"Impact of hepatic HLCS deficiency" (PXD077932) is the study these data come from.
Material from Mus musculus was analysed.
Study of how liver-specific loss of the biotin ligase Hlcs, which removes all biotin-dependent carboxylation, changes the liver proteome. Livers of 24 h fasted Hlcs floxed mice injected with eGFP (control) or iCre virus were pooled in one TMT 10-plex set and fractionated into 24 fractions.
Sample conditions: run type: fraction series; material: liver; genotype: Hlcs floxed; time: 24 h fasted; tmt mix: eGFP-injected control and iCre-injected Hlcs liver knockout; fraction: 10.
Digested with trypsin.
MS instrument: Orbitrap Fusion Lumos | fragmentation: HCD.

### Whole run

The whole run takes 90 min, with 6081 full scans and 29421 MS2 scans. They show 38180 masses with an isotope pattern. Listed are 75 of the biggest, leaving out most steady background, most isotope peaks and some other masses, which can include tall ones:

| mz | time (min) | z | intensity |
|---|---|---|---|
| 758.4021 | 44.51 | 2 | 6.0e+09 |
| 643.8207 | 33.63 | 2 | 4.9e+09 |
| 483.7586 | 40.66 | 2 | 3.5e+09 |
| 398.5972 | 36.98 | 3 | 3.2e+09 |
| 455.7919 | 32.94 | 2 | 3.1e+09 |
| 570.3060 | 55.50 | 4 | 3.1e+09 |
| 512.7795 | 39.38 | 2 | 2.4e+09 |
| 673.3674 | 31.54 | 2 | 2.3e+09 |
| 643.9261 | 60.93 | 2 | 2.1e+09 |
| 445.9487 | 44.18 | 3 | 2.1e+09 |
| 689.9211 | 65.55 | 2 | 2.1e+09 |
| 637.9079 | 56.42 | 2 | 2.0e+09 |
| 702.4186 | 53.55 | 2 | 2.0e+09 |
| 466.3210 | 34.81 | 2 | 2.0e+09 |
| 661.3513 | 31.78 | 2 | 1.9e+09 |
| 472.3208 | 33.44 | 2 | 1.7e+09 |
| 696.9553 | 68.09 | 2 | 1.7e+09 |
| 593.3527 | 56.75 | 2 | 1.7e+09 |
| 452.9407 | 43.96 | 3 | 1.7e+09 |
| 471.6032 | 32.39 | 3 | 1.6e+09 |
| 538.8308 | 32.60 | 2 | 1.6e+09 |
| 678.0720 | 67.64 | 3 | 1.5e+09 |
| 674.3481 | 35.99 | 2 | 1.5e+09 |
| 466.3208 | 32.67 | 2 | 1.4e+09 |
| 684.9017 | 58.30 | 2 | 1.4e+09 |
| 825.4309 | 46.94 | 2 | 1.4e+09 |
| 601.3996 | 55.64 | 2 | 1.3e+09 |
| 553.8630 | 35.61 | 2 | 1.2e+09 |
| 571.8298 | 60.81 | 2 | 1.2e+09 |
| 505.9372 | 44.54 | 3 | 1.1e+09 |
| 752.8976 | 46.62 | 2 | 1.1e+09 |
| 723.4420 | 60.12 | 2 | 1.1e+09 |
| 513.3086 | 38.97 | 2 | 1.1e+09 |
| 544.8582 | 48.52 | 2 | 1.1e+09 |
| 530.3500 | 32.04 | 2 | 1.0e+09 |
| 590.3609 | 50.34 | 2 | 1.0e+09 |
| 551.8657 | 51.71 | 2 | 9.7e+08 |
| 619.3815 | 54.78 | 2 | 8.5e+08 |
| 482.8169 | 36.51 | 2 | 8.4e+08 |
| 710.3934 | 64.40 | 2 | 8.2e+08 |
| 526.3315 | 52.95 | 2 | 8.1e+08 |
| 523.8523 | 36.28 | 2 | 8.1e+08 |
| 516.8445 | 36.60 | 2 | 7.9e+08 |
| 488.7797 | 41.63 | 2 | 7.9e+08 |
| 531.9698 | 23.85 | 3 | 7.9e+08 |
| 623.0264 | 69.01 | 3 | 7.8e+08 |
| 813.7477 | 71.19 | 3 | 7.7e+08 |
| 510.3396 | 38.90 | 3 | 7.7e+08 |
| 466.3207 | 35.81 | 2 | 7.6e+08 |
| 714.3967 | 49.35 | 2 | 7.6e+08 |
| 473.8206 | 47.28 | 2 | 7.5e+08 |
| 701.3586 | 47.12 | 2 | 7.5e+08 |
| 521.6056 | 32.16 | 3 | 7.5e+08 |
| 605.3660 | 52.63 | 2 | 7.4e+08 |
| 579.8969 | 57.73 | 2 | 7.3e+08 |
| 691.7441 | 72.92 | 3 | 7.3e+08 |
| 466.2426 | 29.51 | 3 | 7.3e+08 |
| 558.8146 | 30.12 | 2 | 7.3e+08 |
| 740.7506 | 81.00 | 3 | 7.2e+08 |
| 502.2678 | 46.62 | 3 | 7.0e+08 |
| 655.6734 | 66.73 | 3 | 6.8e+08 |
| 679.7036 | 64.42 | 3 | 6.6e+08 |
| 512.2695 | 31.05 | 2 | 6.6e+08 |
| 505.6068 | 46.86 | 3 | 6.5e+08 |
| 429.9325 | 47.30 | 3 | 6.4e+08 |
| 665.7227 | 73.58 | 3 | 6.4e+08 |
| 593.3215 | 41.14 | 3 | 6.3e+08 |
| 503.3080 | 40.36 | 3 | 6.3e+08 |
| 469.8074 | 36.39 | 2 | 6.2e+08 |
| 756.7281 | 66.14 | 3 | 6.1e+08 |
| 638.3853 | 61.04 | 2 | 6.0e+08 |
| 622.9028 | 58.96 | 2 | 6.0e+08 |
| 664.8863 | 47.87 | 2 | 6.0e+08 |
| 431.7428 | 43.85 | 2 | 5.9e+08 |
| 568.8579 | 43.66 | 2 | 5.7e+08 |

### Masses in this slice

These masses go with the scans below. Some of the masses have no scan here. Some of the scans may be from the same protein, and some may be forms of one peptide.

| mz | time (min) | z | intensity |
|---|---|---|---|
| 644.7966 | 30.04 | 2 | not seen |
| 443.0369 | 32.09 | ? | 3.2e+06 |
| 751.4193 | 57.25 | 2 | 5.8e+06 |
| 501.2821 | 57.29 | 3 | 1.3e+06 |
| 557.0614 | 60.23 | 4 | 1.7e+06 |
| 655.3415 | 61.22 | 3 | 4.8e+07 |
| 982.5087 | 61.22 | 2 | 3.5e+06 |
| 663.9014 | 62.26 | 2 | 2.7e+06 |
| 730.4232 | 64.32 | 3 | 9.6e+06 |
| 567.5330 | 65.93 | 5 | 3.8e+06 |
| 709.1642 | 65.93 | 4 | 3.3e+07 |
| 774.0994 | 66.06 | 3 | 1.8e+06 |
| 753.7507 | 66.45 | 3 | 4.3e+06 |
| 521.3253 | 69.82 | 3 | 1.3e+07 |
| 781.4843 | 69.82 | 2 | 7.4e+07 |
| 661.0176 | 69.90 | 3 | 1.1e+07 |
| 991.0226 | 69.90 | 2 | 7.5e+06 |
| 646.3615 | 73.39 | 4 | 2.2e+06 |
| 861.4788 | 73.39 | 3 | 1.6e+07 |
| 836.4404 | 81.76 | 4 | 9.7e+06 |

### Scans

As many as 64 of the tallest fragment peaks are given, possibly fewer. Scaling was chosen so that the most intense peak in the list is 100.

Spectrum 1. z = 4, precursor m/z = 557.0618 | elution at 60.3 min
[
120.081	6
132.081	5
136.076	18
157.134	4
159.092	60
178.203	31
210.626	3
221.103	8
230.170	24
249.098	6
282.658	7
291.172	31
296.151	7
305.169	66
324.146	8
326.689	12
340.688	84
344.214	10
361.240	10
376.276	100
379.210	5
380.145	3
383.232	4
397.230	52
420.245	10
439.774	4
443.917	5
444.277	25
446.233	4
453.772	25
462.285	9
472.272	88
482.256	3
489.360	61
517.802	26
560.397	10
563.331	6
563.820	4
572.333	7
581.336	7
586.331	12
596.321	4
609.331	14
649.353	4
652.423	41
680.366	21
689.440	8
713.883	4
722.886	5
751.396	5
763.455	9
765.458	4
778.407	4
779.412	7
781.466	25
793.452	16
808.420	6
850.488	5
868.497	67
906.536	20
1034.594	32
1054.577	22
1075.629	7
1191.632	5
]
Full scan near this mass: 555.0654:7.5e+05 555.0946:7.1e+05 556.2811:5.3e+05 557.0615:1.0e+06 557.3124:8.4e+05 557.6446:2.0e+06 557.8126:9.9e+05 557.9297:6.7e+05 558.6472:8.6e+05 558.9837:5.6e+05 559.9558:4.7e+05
Matches:
1. (+229.16)-GGQHALLQHWSEYIK(+229.16) | 0.99
Protein: Cullin-4A (Cul4a, Q3TCH7)
Assigned peaks: 376.276 y1, 472.272 b3, 340.688 b5++, 868.497 y5, 305.169 b4++, 489.360 y2, 159.092 immonium W, 397.230 b6++, 652.423 y3, 1034.594 b8, 517.802 b8++, 444.277 a3, 781.466 y4, 453.772 b7++, 230.170 whole tag, 1054.577 y6, 680.366 b5, 906.536 b7, 136.076 immonium Y, 793.452 b6, 609.331 b4, 586.331 b9++, 344.214 b2, 763.455 y4-H2O, 324.146 internal HW, 581.336 a4, 296.151 internal HW-CO, 379.210 internal LQH, 1191.632 y7, 722.886 b11++, 850.488 y5-H2O, 765.458 a6, 778.407 b12-H2O++, 713.883 b11-H2O++, 596.321 y7++, 482.256 b11+++, 380.145 internal SEY

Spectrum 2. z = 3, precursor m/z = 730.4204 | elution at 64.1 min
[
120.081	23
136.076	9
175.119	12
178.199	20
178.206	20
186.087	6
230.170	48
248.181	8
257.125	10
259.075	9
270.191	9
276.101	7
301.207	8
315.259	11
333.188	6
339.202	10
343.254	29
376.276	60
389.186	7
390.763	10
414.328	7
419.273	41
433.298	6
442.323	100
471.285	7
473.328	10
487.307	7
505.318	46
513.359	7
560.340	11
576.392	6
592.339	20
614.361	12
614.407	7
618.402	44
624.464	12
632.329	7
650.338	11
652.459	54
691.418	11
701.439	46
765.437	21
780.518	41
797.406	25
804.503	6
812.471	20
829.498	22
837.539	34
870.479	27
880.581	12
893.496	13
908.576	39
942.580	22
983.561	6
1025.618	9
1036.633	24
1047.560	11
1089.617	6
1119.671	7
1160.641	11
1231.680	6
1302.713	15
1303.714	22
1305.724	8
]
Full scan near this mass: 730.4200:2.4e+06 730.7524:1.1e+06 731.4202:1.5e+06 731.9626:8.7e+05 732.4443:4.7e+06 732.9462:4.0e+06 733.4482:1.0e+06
Matches:
1. (+229.16)-IVPLQGAQM(+15.99)LQM(+15.99)LEK(+229.16) | 0.99
Protein: Glycine N-acyltransferase (Glyat, Q91XE0)
Assigned peaks: 442.323 b2, 376.276 y1, 652.459 b4, 230.170 whole tag, 701.439 y4-CH4SO, 505.318 y2, 618.402 y3, 780.518 b5, 908.576 b7, 837.539 b6, 343.254 b1, 1036.633 b8, 829.498 y5-CH4SO, 942.580 y6-CH4SO, 765.437 y4, 893.496 y5, 624.464 a4, 880.581 a7, 315.259 a1, 257.125 internal QGA, 339.202 internal PLQ, 487.307 y2-H2O, 389.186 internal QM(+15.99)L, 414.328 a2, 1119.671 b9-CH4SO, 276.101 internal QM(+15.99), 1089.617 y7-CH4SO, 186.087 internal QG

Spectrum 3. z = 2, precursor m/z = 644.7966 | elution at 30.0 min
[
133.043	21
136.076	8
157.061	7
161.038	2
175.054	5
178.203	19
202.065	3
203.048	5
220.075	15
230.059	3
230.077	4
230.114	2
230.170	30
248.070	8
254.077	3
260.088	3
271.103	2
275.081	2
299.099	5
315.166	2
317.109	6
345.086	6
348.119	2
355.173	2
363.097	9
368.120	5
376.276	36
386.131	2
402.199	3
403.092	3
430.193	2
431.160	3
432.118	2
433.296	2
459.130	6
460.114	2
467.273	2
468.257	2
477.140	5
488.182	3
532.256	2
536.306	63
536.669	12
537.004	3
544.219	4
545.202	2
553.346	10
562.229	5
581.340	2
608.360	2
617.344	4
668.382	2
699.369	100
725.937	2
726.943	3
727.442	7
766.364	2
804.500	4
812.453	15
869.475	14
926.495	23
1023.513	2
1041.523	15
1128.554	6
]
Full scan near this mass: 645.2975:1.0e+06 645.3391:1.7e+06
Matches:
1. C(+57.02)SDGGIYC(+57.02)K(+229.16) | 0.99
Protein: 1,4-alpha-glucan-branching enzyme (Gbe1, Q9D6Y9)
Assigned peaks: 699.369 y3, 536.306 y2, 376.276 y1, 230.170 whole tag, 926.495 y6, 133.043 a1, 220.075 a2, 1041.523 y7, 812.453 y4, 869.475 y5, 363.097 b3, 136.076 immonium Y, 248.070 b2, 345.086 b3-H2O, 317.109 internal SDGG, 1128.554 y8, 459.130 b5-H2O, 477.140 b5, 230.077 internal DGG, 230.059 b2-H2O, 260.088 internal SDG, 1023.513 y7-H2O

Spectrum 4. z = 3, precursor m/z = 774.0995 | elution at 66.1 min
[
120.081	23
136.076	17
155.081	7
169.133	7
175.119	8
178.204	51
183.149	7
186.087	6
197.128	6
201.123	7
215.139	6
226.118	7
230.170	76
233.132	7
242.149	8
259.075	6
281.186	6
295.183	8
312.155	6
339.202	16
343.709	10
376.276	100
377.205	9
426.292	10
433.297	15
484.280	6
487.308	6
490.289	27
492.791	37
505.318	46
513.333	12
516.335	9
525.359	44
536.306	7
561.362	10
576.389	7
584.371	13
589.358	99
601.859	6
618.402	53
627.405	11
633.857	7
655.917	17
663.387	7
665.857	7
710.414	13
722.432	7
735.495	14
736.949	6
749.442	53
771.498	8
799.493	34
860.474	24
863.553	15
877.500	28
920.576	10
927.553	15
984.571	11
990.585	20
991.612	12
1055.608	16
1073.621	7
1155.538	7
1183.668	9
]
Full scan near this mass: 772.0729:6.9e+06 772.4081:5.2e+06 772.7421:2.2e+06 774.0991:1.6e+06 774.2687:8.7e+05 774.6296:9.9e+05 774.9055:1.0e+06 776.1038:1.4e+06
Compared with scan 2, the neutral mass is about 131.04 Da heavier. The peaks in common include that scan's y1, y2 and y3.
Matches:
1. (+229.16)-M(+15.99)IVPLQGAQM(+15.99)LQMLEK(+229.16) | 0.99
Protein: Glycine N-acyltransferase (Glyat, Q91XE0)
Assigned peaks: 376.276 y1, 589.358 b3, 230.170 whole tag, 749.442 y4, 618.402 y3, 505.318 y2, 525.359 b3-CH4SO, 799.493 b5, 877.500 y5, 490.289 b2, 860.474 y5-NH3, 990.585 y6, 339.202 internal PLQ, 1055.608 b8, 927.553 b6, 863.553 b6-CH4SO, 735.495 b5-CH4SO, 991.612 b8-CH4SO, 984.571 b7, 920.576 b7-CH4SO, 426.292 b2-CH4SO, 561.362 a3, 377.205 b1, 1183.668 b9, 771.498 a5, 242.149 internal LQ, 169.133 internal VP-CO, 1073.621 y7-CH4SO, 487.308 y2-H2O, 186.087 internal QG, 197.128 internal VP

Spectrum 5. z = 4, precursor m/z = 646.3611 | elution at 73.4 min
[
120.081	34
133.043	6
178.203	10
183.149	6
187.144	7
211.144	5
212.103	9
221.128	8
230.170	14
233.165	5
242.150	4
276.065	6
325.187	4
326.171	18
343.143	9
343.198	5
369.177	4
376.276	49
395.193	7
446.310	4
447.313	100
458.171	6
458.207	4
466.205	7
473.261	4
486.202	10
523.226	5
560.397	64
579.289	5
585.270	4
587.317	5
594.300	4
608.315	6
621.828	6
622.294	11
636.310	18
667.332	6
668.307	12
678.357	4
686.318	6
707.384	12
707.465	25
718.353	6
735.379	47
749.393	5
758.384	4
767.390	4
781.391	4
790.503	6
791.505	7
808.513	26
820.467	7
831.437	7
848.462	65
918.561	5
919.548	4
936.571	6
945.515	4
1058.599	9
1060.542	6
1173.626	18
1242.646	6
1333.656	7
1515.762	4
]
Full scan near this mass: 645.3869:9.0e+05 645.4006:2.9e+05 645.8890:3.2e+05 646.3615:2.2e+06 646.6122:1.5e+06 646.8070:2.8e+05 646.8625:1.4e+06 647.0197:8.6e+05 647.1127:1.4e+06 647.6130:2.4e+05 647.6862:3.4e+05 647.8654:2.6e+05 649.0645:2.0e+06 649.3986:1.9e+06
Matches:
1. IGVDNHVLPLDC(+57.02)VTLQTFLAK(+229.16) | 0.99
Protein: Glycogen debranching enzyme (Agl, F8VPN4)
Assigned peaks: 447.313 y2, 848.462 b8, 560.397 y3, 376.276 y1, 735.379 b7, 120.081 immonium F, 808.513 y5, 707.465 y4, 1173.626 b11, 326.171 internal PLD, 636.310 b6, 230.170 whole tag, 707.384 a7, 486.202 internal PLDC(+57.02), 1058.599 b10, 820.467 a8, 466.205 internal VDNH, 1333.656 b12, 831.437 b8-NH3, 790.503 y5-H2O, 718.353 b7-NH3, 936.571 y6, 608.315 a6, 276.065 internal DC(+57.02), 133.043 immonium C(cam), 686.318 internal PLDC(+57.02)VT, 183.149 internal LP-CO, 667.332 b12++, 587.317 b11++, 918.561 y6-H2O, 211.144 internal LP, 343.198 internal TLQ, 325.187 internal TLQ-H2O, 585.270 internal PLDC(+57.02)V, 242.150 internal LQ, 758.384 b14-H2O++, 473.261 b9++, 767.390 b14++, 945.515 b9, 919.548 y6-NH3, 1515.762 b14-H2O

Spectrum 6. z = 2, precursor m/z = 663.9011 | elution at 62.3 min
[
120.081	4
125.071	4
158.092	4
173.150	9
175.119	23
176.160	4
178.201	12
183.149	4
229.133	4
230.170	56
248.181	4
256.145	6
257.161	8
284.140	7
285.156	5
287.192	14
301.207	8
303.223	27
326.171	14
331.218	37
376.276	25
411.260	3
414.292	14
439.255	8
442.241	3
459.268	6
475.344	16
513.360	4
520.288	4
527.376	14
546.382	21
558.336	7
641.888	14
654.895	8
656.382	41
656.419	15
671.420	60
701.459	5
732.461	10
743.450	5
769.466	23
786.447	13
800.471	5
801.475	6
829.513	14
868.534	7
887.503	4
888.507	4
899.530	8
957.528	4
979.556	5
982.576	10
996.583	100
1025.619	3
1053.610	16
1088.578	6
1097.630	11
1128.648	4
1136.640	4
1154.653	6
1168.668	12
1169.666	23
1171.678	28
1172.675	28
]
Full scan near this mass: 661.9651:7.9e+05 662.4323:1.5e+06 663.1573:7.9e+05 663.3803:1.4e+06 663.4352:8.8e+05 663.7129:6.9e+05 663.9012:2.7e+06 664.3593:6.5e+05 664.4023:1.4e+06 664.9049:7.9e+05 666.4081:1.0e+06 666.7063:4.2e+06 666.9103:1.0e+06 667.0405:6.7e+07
Matches:
1. (+229.16)-TPLDLVGGAVR | 0.99
Protein: Beta-1,4 N-acetylgalactosaminyltransferase 1 (B4galnt1, Q09200)
Assigned peaks: 996.583 y10, 671.420 y7, 230.170 whole tag, 656.382 b4, 331.218 b1, 303.223 a1, 175.119 y1, 769.466 b5, 1053.610 b9, 326.171 internal PLD, 786.447 y8, 982.576 b8, 899.530 y9, 439.255 internal PLDL, 257.161 y2-NH3, 654.895 parent-H2O++, 868.534 b6, 558.336 y6, 459.268 y5, 979.556 y10-NH3, 285.156 internal VGGA, 158.092 y1-NH3, 513.360 a3, 442.241 y5-NH3, 1025.619 a9

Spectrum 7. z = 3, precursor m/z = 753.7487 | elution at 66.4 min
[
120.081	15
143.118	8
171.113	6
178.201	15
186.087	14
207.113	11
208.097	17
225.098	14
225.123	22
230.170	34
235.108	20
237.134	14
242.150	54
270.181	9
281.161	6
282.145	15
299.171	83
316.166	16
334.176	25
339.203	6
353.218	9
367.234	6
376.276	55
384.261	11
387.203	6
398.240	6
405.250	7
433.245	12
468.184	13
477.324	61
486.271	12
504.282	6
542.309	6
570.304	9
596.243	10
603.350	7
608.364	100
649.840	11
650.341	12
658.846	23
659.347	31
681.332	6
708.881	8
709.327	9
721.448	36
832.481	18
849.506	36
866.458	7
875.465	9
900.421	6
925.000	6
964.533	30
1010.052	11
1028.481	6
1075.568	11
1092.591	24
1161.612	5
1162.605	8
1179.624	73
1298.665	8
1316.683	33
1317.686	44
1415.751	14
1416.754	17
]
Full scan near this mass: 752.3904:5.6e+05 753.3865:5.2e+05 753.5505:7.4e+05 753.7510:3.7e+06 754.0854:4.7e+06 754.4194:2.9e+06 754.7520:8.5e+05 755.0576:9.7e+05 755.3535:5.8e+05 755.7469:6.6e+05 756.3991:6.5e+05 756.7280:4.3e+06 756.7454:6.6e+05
Matches:
1. LQGLVSFVVHSQDQIMTK(+229.16) | 0.99
Protein: Glycine N-acyltransferase (Glyat, Q91XE0)
Assigned peaks: 608.364 y3, 299.171 b3, 1179.624 y8, 477.324 y2, 376.276 y1, 242.150 b2, 1317.686 y9 iso1, 849.506 y5, 721.448 y4, 230.170 whole tag, 1316.683 y9, 659.347 y9++ iso1, 964.533 y6, 334.176 internal VSF, 1092.591 y7, 658.846 y9++, 225.123 b2-NH3, 235.108 internal SF, 832.481 y5-NH3, 1416.754 y10 iso1, 316.166 internal VSF-H2O, 120.081 immonium F, 282.145 b3-NH3, 1415.751 y10, 225.098 internal HS, 237.134 internal VH, 186.087 internal QG, 468.184 internal HSQD, 433.245 internal VSFV, 650.341 y9-H2O++ iso1, 1075.568 y7-NH3, 207.113 internal SF-CO, 649.840 y9-H2O++, 270.181 internal GLV, 1162.605 y8-NH3, 143.118 internal GL-CO, 1298.665 y9-H2O, 866.458 y13-NH3++, 281.161 b3-H2O, 171.113 internal GL, 398.240 internal QGLV, 1161.612 y8-H2O

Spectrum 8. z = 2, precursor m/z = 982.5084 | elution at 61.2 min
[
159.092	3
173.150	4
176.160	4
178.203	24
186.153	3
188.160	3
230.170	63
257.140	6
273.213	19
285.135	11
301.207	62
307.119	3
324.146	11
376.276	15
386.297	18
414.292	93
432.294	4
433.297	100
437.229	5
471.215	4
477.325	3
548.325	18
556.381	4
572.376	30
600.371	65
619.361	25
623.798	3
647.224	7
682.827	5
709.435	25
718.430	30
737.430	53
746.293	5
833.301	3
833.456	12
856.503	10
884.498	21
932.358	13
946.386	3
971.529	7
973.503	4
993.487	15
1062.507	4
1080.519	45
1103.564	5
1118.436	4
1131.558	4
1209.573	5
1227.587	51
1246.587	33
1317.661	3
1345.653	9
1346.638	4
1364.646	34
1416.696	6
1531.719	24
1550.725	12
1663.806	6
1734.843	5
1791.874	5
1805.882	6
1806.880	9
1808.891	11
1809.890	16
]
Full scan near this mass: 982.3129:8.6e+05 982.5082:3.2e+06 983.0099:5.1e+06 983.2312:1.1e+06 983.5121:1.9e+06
Matches:
1. (+229.16)-ALWHFSC(+57.02)DVADGK(+229.16) | 0.99
Protein: Glycogen debranching enzyme (Agl, F8VPN4)
Assigned peaks: 433.297 y2, 414.292 b2, 600.371 b3, 230.170 whole tag, 301.207 b1, 737.430 b4, 1227.587 y9, 1080.519 y8, 1364.646 y10, 1246.587 b8, 572.376 a3, 718.430 y5, 709.435 a4, 619.361 y4, 1531.719 b11, 884.498 b5, 273.213 a1, 386.297 a2, 548.325 y3, 993.487 y7, 376.276 y1, 1550.725 y11, 833.456 y6, 324.146 internal WH, 285.135 internal HF, 856.503 a5, 1345.653 b9, 971.529 b6, 257.140 internal HF-CO, 1416.696 b10, 1663.806 y12, 1209.573 y9-H2O, 437.229 internal LWH, 1103.564 a7, 682.827 y10++, 1346.638 y10-H2O, 1062.507 y8-H2O, 1131.558 b7, 973.503 parent-H2O++, 471.215 internal WHF, 159.092 immonium W, 1317.661 a9, 623.798 b8++

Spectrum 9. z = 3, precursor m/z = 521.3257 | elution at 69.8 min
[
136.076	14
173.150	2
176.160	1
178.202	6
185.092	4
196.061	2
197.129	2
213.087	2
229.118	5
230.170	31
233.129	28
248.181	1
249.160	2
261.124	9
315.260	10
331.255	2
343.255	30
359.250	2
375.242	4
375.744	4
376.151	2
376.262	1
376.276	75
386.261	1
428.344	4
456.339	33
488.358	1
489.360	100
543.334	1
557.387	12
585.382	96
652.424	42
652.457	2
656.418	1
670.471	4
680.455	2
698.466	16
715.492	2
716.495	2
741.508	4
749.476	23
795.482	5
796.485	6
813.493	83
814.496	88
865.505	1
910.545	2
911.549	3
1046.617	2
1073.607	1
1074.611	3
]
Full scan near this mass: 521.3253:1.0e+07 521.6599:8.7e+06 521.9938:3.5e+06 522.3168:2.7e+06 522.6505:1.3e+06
Matches:
1. (+229.16)-LLEIDPYLK(+229.16) | 0.99
Protein: 1,4-alpha-glucan-branching enzyme (Gbe1, Q9D6Y9)
Assigned peaks: 489.360 y2, 585.382 b3, 813.493 b5, 376.276 y1, 652.424 y3, 456.339 b2, 230.170 whole tag, 343.255 b1, 233.129 internal PY-CO, 749.476 y4, 698.466 b4, 136.076 immonium Y, 557.387 a3, 315.260 a1, 261.124 internal PY, 795.482 b5-H2O, 229.118 internal ID, 670.471 a4, 185.092 internal DP-CO, 375.242 y4++, 428.344 a2, 213.087 internal DP, 680.455 b4-H2O, 359.250 y1-NH3, 910.545 b6, 376.151 internal DPY, 1073.607 b7

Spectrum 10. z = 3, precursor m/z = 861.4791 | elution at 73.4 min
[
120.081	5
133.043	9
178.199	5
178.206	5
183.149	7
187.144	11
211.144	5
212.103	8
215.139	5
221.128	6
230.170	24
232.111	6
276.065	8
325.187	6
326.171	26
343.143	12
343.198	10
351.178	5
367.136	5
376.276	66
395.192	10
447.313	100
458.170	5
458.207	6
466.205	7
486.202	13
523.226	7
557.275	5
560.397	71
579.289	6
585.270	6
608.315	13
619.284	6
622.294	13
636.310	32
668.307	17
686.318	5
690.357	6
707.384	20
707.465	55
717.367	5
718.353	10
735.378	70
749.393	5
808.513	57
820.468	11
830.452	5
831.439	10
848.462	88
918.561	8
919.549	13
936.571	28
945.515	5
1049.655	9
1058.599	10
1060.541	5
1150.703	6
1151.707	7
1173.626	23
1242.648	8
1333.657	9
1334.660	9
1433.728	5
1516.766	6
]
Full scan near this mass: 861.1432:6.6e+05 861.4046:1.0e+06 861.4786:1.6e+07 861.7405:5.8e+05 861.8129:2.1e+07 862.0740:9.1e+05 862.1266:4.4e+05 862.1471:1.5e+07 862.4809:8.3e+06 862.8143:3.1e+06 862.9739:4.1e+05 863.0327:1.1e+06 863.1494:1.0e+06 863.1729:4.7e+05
Same neutral mass as scan 5, in a different charge state and at about the same time. The peaks in common include that scan's b11, b12, y1, y2, y3, y4, y5 and y6.
Matches:
1. IGVDNHVLPLDC(+57.02)VTLQTFLAK(+229.16) | 0.99
Protein: Glycogen debranching enzyme (Agl, F8VPN4)
Assigned peaks: 447.313 y2, 848.462 b8, 560.397 y3, 735.378 b7, 376.276 y1, 808.513 y5, 707.465 y4, 636.310 b6, 936.571 y6, 326.171 internal PLD, 230.170 whole tag, 1173.626 b11, 707.384 a7, 919.549 y6-NH3, 486.202 internal PLDC(+57.02), 608.315 a6, 820.468 a8, 187.144 internal TL-CO, 1058.599 b10, 343.198 internal TLQ, 718.353 b7-NH3, 831.439 b8-NH3, 1334.660 b12 iso1, 1333.657 b12, 133.043 immonium C(cam), 1049.655 y7, 276.065 internal DC(+57.02), 918.561 y6-H2O, 466.205 internal VDNH, 183.149 internal LP-CO, 1151.707 y8 iso1, 585.270 internal PLDC(+57.02)V, 1150.703 y8, 619.284 b6-NH3, 325.187 internal TLQ-H2O, 945.515 b9, 120.081 immonium F, 211.144 internal LP, 830.452 b8-H2O, 686.318 internal PLDC(+57.02)VT, 215.139 internal TL, 351.178 internal NHV, 367.136 internal DNH, 717.367 b7-H2O

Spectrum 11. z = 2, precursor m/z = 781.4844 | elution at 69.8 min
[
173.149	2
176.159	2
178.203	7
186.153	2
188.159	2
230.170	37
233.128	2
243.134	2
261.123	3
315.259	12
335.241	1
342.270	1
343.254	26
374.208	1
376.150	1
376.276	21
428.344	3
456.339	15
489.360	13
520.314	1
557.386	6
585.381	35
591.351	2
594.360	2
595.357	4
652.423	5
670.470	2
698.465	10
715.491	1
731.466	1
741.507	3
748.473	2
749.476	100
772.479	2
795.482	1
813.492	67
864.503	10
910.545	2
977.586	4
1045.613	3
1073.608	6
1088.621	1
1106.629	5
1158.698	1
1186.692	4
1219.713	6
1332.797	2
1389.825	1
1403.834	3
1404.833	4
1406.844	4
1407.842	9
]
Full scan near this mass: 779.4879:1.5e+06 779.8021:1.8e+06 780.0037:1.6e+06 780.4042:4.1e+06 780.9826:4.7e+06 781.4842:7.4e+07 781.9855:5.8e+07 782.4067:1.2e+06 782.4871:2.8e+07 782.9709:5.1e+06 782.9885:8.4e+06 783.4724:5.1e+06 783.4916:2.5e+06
The same neutral mass as scan 9, in a different charge state and at about the same time. Shared peaks include that scan's b4, b5, b6, b7, y1, y2, y3 and y4.
Matches:
1. (+229.16)-LLEIDPYLK(+229.16) | 0.99
Protein: 1,4-alpha-glucan-branching enzyme (Gbe1, Q9D6Y9)
Assigned peaks: 749.476 y4, 813.492 b5, 230.170 whole tag, 585.381 b3, 343.254 b1, 376.276 y1, 456.339 b2, 489.360 y2, 315.259 a1, 698.465 b4, 864.503 y5, 1073.608 b7, 557.386 a3, 1219.713 y8, 1106.629 y7, 652.423 y3, 977.586 y6, 1186.692 b8, 1045.613 a7, 428.344 a2, 261.123 internal PY, 670.470 a4, 772.479 parent-H2O++, 910.545 b6, 243.134 internal LE, 233.128 internal PY-CO, 795.482 b5-H2O, 731.466 y4-H2O, 1158.698 a8, 376.150 internal DPY, 374.208 internal PYL, 1088.621 y7-H2O

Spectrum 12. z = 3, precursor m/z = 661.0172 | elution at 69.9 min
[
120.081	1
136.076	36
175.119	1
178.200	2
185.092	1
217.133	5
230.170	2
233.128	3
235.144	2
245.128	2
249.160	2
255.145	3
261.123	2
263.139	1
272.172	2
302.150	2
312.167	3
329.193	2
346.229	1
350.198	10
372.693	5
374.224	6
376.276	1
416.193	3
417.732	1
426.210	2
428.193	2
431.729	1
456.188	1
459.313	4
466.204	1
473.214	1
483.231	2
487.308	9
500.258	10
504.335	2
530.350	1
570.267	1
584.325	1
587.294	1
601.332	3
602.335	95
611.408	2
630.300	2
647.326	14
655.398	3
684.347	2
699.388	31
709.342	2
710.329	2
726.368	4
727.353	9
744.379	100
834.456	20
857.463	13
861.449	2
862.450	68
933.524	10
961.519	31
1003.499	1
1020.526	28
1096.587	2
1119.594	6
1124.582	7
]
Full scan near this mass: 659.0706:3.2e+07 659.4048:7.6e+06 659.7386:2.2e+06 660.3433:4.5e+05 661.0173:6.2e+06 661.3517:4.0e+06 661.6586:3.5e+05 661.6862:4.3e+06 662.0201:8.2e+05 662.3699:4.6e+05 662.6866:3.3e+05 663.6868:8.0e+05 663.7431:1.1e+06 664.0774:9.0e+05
Matches:
1. (+229.16)-GSIDPYVYLPFGNGPR | 0.99
Protein: Cytochrome P450 3A11 (Cyp3a11, Q64459) (or a close relative)
Assigned peaks: 744.379 y7, 602.335 b4, 862.450 b6, 136.076 immonium Y, 699.388 b5, 961.519 b7, 1020.526 y9, 834.456 a6, 647.326 y6, 857.463 y8, 933.524 a7, 500.258 y5, 727.353 y7-NH3, 487.308 b3, 1124.582 b8, 1119.594 y10, 374.224 b2, 217.133 internal PF-CO, 372.693 y7++, 459.313 a3, 233.128 internal PY-CO, 255.145 y2-NH3, 312.167 y3-NH3, 416.193 internal PFGN, 230.170 whole tag, 235.144 internal YV-CO, 426.210 y4-NH3, 329.193 y3, 1096.587 a8, 272.172 y2, 245.128 internal PF, 483.231 y5-NH3, 261.123 internal PY, 630.300 y6-NH3, 302.150 internal PFG, 570.267 internal PFGNGP, 584.325 b4-H2O, 263.139 internal YV, 120.081 immonium F, 346.229 a2, 473.214 internal PFGNG, 1003.499 y9-NH3, 175.119 y1

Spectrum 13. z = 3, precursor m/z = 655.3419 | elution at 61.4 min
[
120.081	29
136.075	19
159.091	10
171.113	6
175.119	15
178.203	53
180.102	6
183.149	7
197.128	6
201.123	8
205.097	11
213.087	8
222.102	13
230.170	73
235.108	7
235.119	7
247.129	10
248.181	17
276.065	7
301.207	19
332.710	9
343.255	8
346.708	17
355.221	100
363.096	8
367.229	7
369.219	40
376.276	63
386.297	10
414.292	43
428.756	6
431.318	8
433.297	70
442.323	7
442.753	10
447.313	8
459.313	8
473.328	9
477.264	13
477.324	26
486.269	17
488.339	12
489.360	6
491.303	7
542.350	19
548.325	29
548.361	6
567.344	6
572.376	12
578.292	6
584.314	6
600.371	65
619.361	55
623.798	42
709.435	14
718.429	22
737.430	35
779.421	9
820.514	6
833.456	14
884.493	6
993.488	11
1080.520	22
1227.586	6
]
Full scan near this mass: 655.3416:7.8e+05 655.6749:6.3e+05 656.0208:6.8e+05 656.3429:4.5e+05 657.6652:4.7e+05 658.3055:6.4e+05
Same neutral mass as scan 8, at another charge and at about the same time. Recurring here: scan 8's y2, y3, y4, y5, y6, y7, y8 and y9.
Matches:
1. (+229.16)-ALWHFSC(+57.02)DVADGK(+229.16) | 0.99
Protein: Glycogen debranching enzyme (Agl, F8VPN4)
Assigned peaks: 230.170 whole tag, 433.297 y2, 600.371 b3, 376.276 y1, 619.361 y4, 414.292 b2, 623.798 b8++, 369.219 b4++, 737.430 b4, 548.325 y3, 120.081 immonium F, 718.429 y5, 1080.520 y8, 301.207 b1, 486.269 b6++, 709.435 a4, 833.456 y6, 477.264 b6-H2O++, 572.376 a3, 993.488 y7, 159.091 immonium W, 386.297 a2, 442.753 b5++, 363.096 internal SC(+57.02)D, 235.108 internal FS, 276.065 internal C(+57.02)D, 171.113 internal VA, 1227.586 y9, 884.493 b5

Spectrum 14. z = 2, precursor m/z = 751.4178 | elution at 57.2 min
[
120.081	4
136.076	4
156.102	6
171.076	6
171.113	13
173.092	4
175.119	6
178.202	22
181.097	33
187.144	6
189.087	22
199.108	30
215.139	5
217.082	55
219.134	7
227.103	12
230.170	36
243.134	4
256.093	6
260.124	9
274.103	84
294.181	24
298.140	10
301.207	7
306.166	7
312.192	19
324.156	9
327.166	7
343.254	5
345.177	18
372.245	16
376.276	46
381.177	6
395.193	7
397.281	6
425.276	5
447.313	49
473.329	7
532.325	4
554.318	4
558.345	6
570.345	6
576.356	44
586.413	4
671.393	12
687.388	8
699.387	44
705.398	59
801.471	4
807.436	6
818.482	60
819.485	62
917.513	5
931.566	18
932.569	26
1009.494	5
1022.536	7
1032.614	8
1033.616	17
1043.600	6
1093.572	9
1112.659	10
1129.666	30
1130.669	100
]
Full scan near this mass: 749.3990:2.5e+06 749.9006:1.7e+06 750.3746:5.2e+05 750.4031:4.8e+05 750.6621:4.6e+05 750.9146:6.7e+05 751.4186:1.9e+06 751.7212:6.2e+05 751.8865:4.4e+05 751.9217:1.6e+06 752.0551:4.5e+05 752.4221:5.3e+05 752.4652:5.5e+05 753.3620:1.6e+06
Matches:
1. SEGVPTILEEAK(+229.16) | 0.99
Protein: Protein diaphanous homolog 1 (Diaph1, O08808)
Assigned peaks: 274.103 b3, 819.485 y5 iso1, 818.482 y5, 705.398 y4, 217.082 b2, 447.313 y2, 376.276 y1, 699.387 y11-NH3++, 576.356 y3, 230.170 whole tag, 181.097 internal PT-H2O, 199.108 internal PT, 1129.666 y8, 294.181 internal PTI-H2O, 189.087 a2, 312.192 internal PTI, 931.566 y6, 171.113 internal PT-CO, 687.388 y4-H2O, 1032.614 y7, 187.144 internal TI-CO, 558.345 y3-H2O, 256.093 b3-H2O, 425.276 internal PTIL, 215.139 internal TI, 243.134 internal LE, 554.318 internal PTILE

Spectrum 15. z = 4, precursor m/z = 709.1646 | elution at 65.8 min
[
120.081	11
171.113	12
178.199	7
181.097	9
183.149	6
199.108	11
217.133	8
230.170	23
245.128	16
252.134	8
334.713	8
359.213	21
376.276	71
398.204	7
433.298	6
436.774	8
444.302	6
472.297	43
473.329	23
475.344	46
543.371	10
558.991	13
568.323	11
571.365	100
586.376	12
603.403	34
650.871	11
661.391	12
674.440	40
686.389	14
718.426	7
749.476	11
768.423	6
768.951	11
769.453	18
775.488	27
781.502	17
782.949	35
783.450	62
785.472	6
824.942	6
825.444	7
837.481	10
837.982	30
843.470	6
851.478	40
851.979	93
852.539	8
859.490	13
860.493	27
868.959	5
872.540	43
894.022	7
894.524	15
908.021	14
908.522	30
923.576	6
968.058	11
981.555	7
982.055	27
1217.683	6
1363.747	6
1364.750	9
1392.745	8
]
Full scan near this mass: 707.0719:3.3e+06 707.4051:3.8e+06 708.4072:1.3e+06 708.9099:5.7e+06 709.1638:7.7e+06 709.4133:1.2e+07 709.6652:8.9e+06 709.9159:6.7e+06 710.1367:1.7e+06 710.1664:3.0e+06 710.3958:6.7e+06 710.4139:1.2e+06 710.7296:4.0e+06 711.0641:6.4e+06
Matches:
1. (+229.16)-ELVPIAAQLDREHLFPTAQVK(+229.16) | 0.99
Protein: Short-chain specific acyl-CoA dehydrogenase, mitochondrial (Acads, Q07417)
Assigned peaks: 571.365 b3, 376.276 y1, 783.450 b12++ iso1, 475.344 y2, 872.540 y6, 472.297 b2, 851.478 b13++, 674.440 y4, 782.949 b12++, 603.403 y3, 775.488 y5, 230.170 whole tag, 359.213 b1, 769.453 y11-H2O++ iso1, 781.502 b5, 245.128 internal FP, 908.021 b14++, 171.113 internal PT-CO, 586.376 y3-NH3, 768.951 y11-H2O++, 199.108 internal PT, 120.081 immonium F, 543.371 a3, 181.097 internal PT-H2O, 852.539 b6, 436.774 y6++, 217.133 internal FP-CO, 981.555 b15++, 398.204 internal PTAQ, 718.426 b11++, 444.302 a2, 923.576 b7

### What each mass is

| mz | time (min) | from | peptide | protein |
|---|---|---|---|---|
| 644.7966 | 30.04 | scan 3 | C(+57.02)SDGGIYC(+57.02)K(+229.16) | Gbe1 |
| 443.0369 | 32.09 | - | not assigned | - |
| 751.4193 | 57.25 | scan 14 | SEGVPTILEEAK(+229.16) | Diaph1 |
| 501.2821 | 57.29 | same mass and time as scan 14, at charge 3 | SEGVPTILEEAK(+229.16) | Diaph1 |
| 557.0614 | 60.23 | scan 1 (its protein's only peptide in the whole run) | (+229.16)-GGQHALLQHWSEYIK(+229.16) | Cul4a (rests on one peptide) |
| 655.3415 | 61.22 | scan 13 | (+229.16)-ALWHFSC(+57.02)DVADGK(+229.16) | Agl |
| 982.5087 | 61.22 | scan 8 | (+229.16)-ALWHFSC(+57.02)DVADGK(+229.16) | Agl |
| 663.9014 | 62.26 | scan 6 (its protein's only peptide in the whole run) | (+229.16)-TPLDLVGGAVR | B4galnt1 (rests on one peptide) |
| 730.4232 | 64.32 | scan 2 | (+229.16)-IVPLQGAQM(+15.99)LQM(+15.99)LEK(+229.16) | Glyat |
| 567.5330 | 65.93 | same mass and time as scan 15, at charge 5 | (+229.16)-ELVPIAAQLDREHLFPTAQVK(+229.16) | Acads |
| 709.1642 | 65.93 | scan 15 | (+229.16)-ELVPIAAQLDREHLFPTAQVK(+229.16) | Acads |
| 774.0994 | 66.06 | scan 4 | (+229.16)-M(+15.99)IVPLQGAQM(+15.99)LQMLEK(+229.16) | Glyat |
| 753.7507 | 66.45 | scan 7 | LQGLVSFVVHSQDQIMTK(+229.16) | Glyat |
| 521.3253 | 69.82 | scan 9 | (+229.16)-LLEIDPYLK(+229.16) | Gbe1 |
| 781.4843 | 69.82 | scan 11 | (+229.16)-LLEIDPYLK(+229.16) | Gbe1 |
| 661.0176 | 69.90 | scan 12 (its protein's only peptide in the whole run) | (+229.16)-GSIDPYVYLPFGNGPR | Cyp3a11 (or a close relative) (rests on one peptide) |
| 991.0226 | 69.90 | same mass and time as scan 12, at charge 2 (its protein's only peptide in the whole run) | (+229.16)-GSIDPYVYLPFGNGPR | Cyp3a11 (or a close relative) (rests on one peptide) |
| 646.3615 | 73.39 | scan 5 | IGVDNHVLPLDC(+57.02)VTLQTFLAK(+229.16) | Agl |
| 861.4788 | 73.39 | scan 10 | IGVDNHVLPLDC(+57.02)VTLQTFLAK(+229.16) | Agl |
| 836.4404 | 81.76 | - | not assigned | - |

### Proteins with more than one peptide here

- Scans 2, 4 and 7: 3 peptides of Glycine N-acyltransferase (Glyat, Q91XE0). These scans cover residues 1-16 and 239-256 of its 296 residues.
- Scans 3, 9 and 11: 2 peptides of 1,4-alpha-glucan-branching enzyme (Gbe1, Q9D6Y9). These scans cover residues 31-39 and 81-89 of its 702 residues.
- Scans 5, 8, 10 and 13: 2 peptides of Glycogen debranching enzyme (Agl, F8VPN4). These scans cover residues 115-135 and 253-265 of its 1532 residues.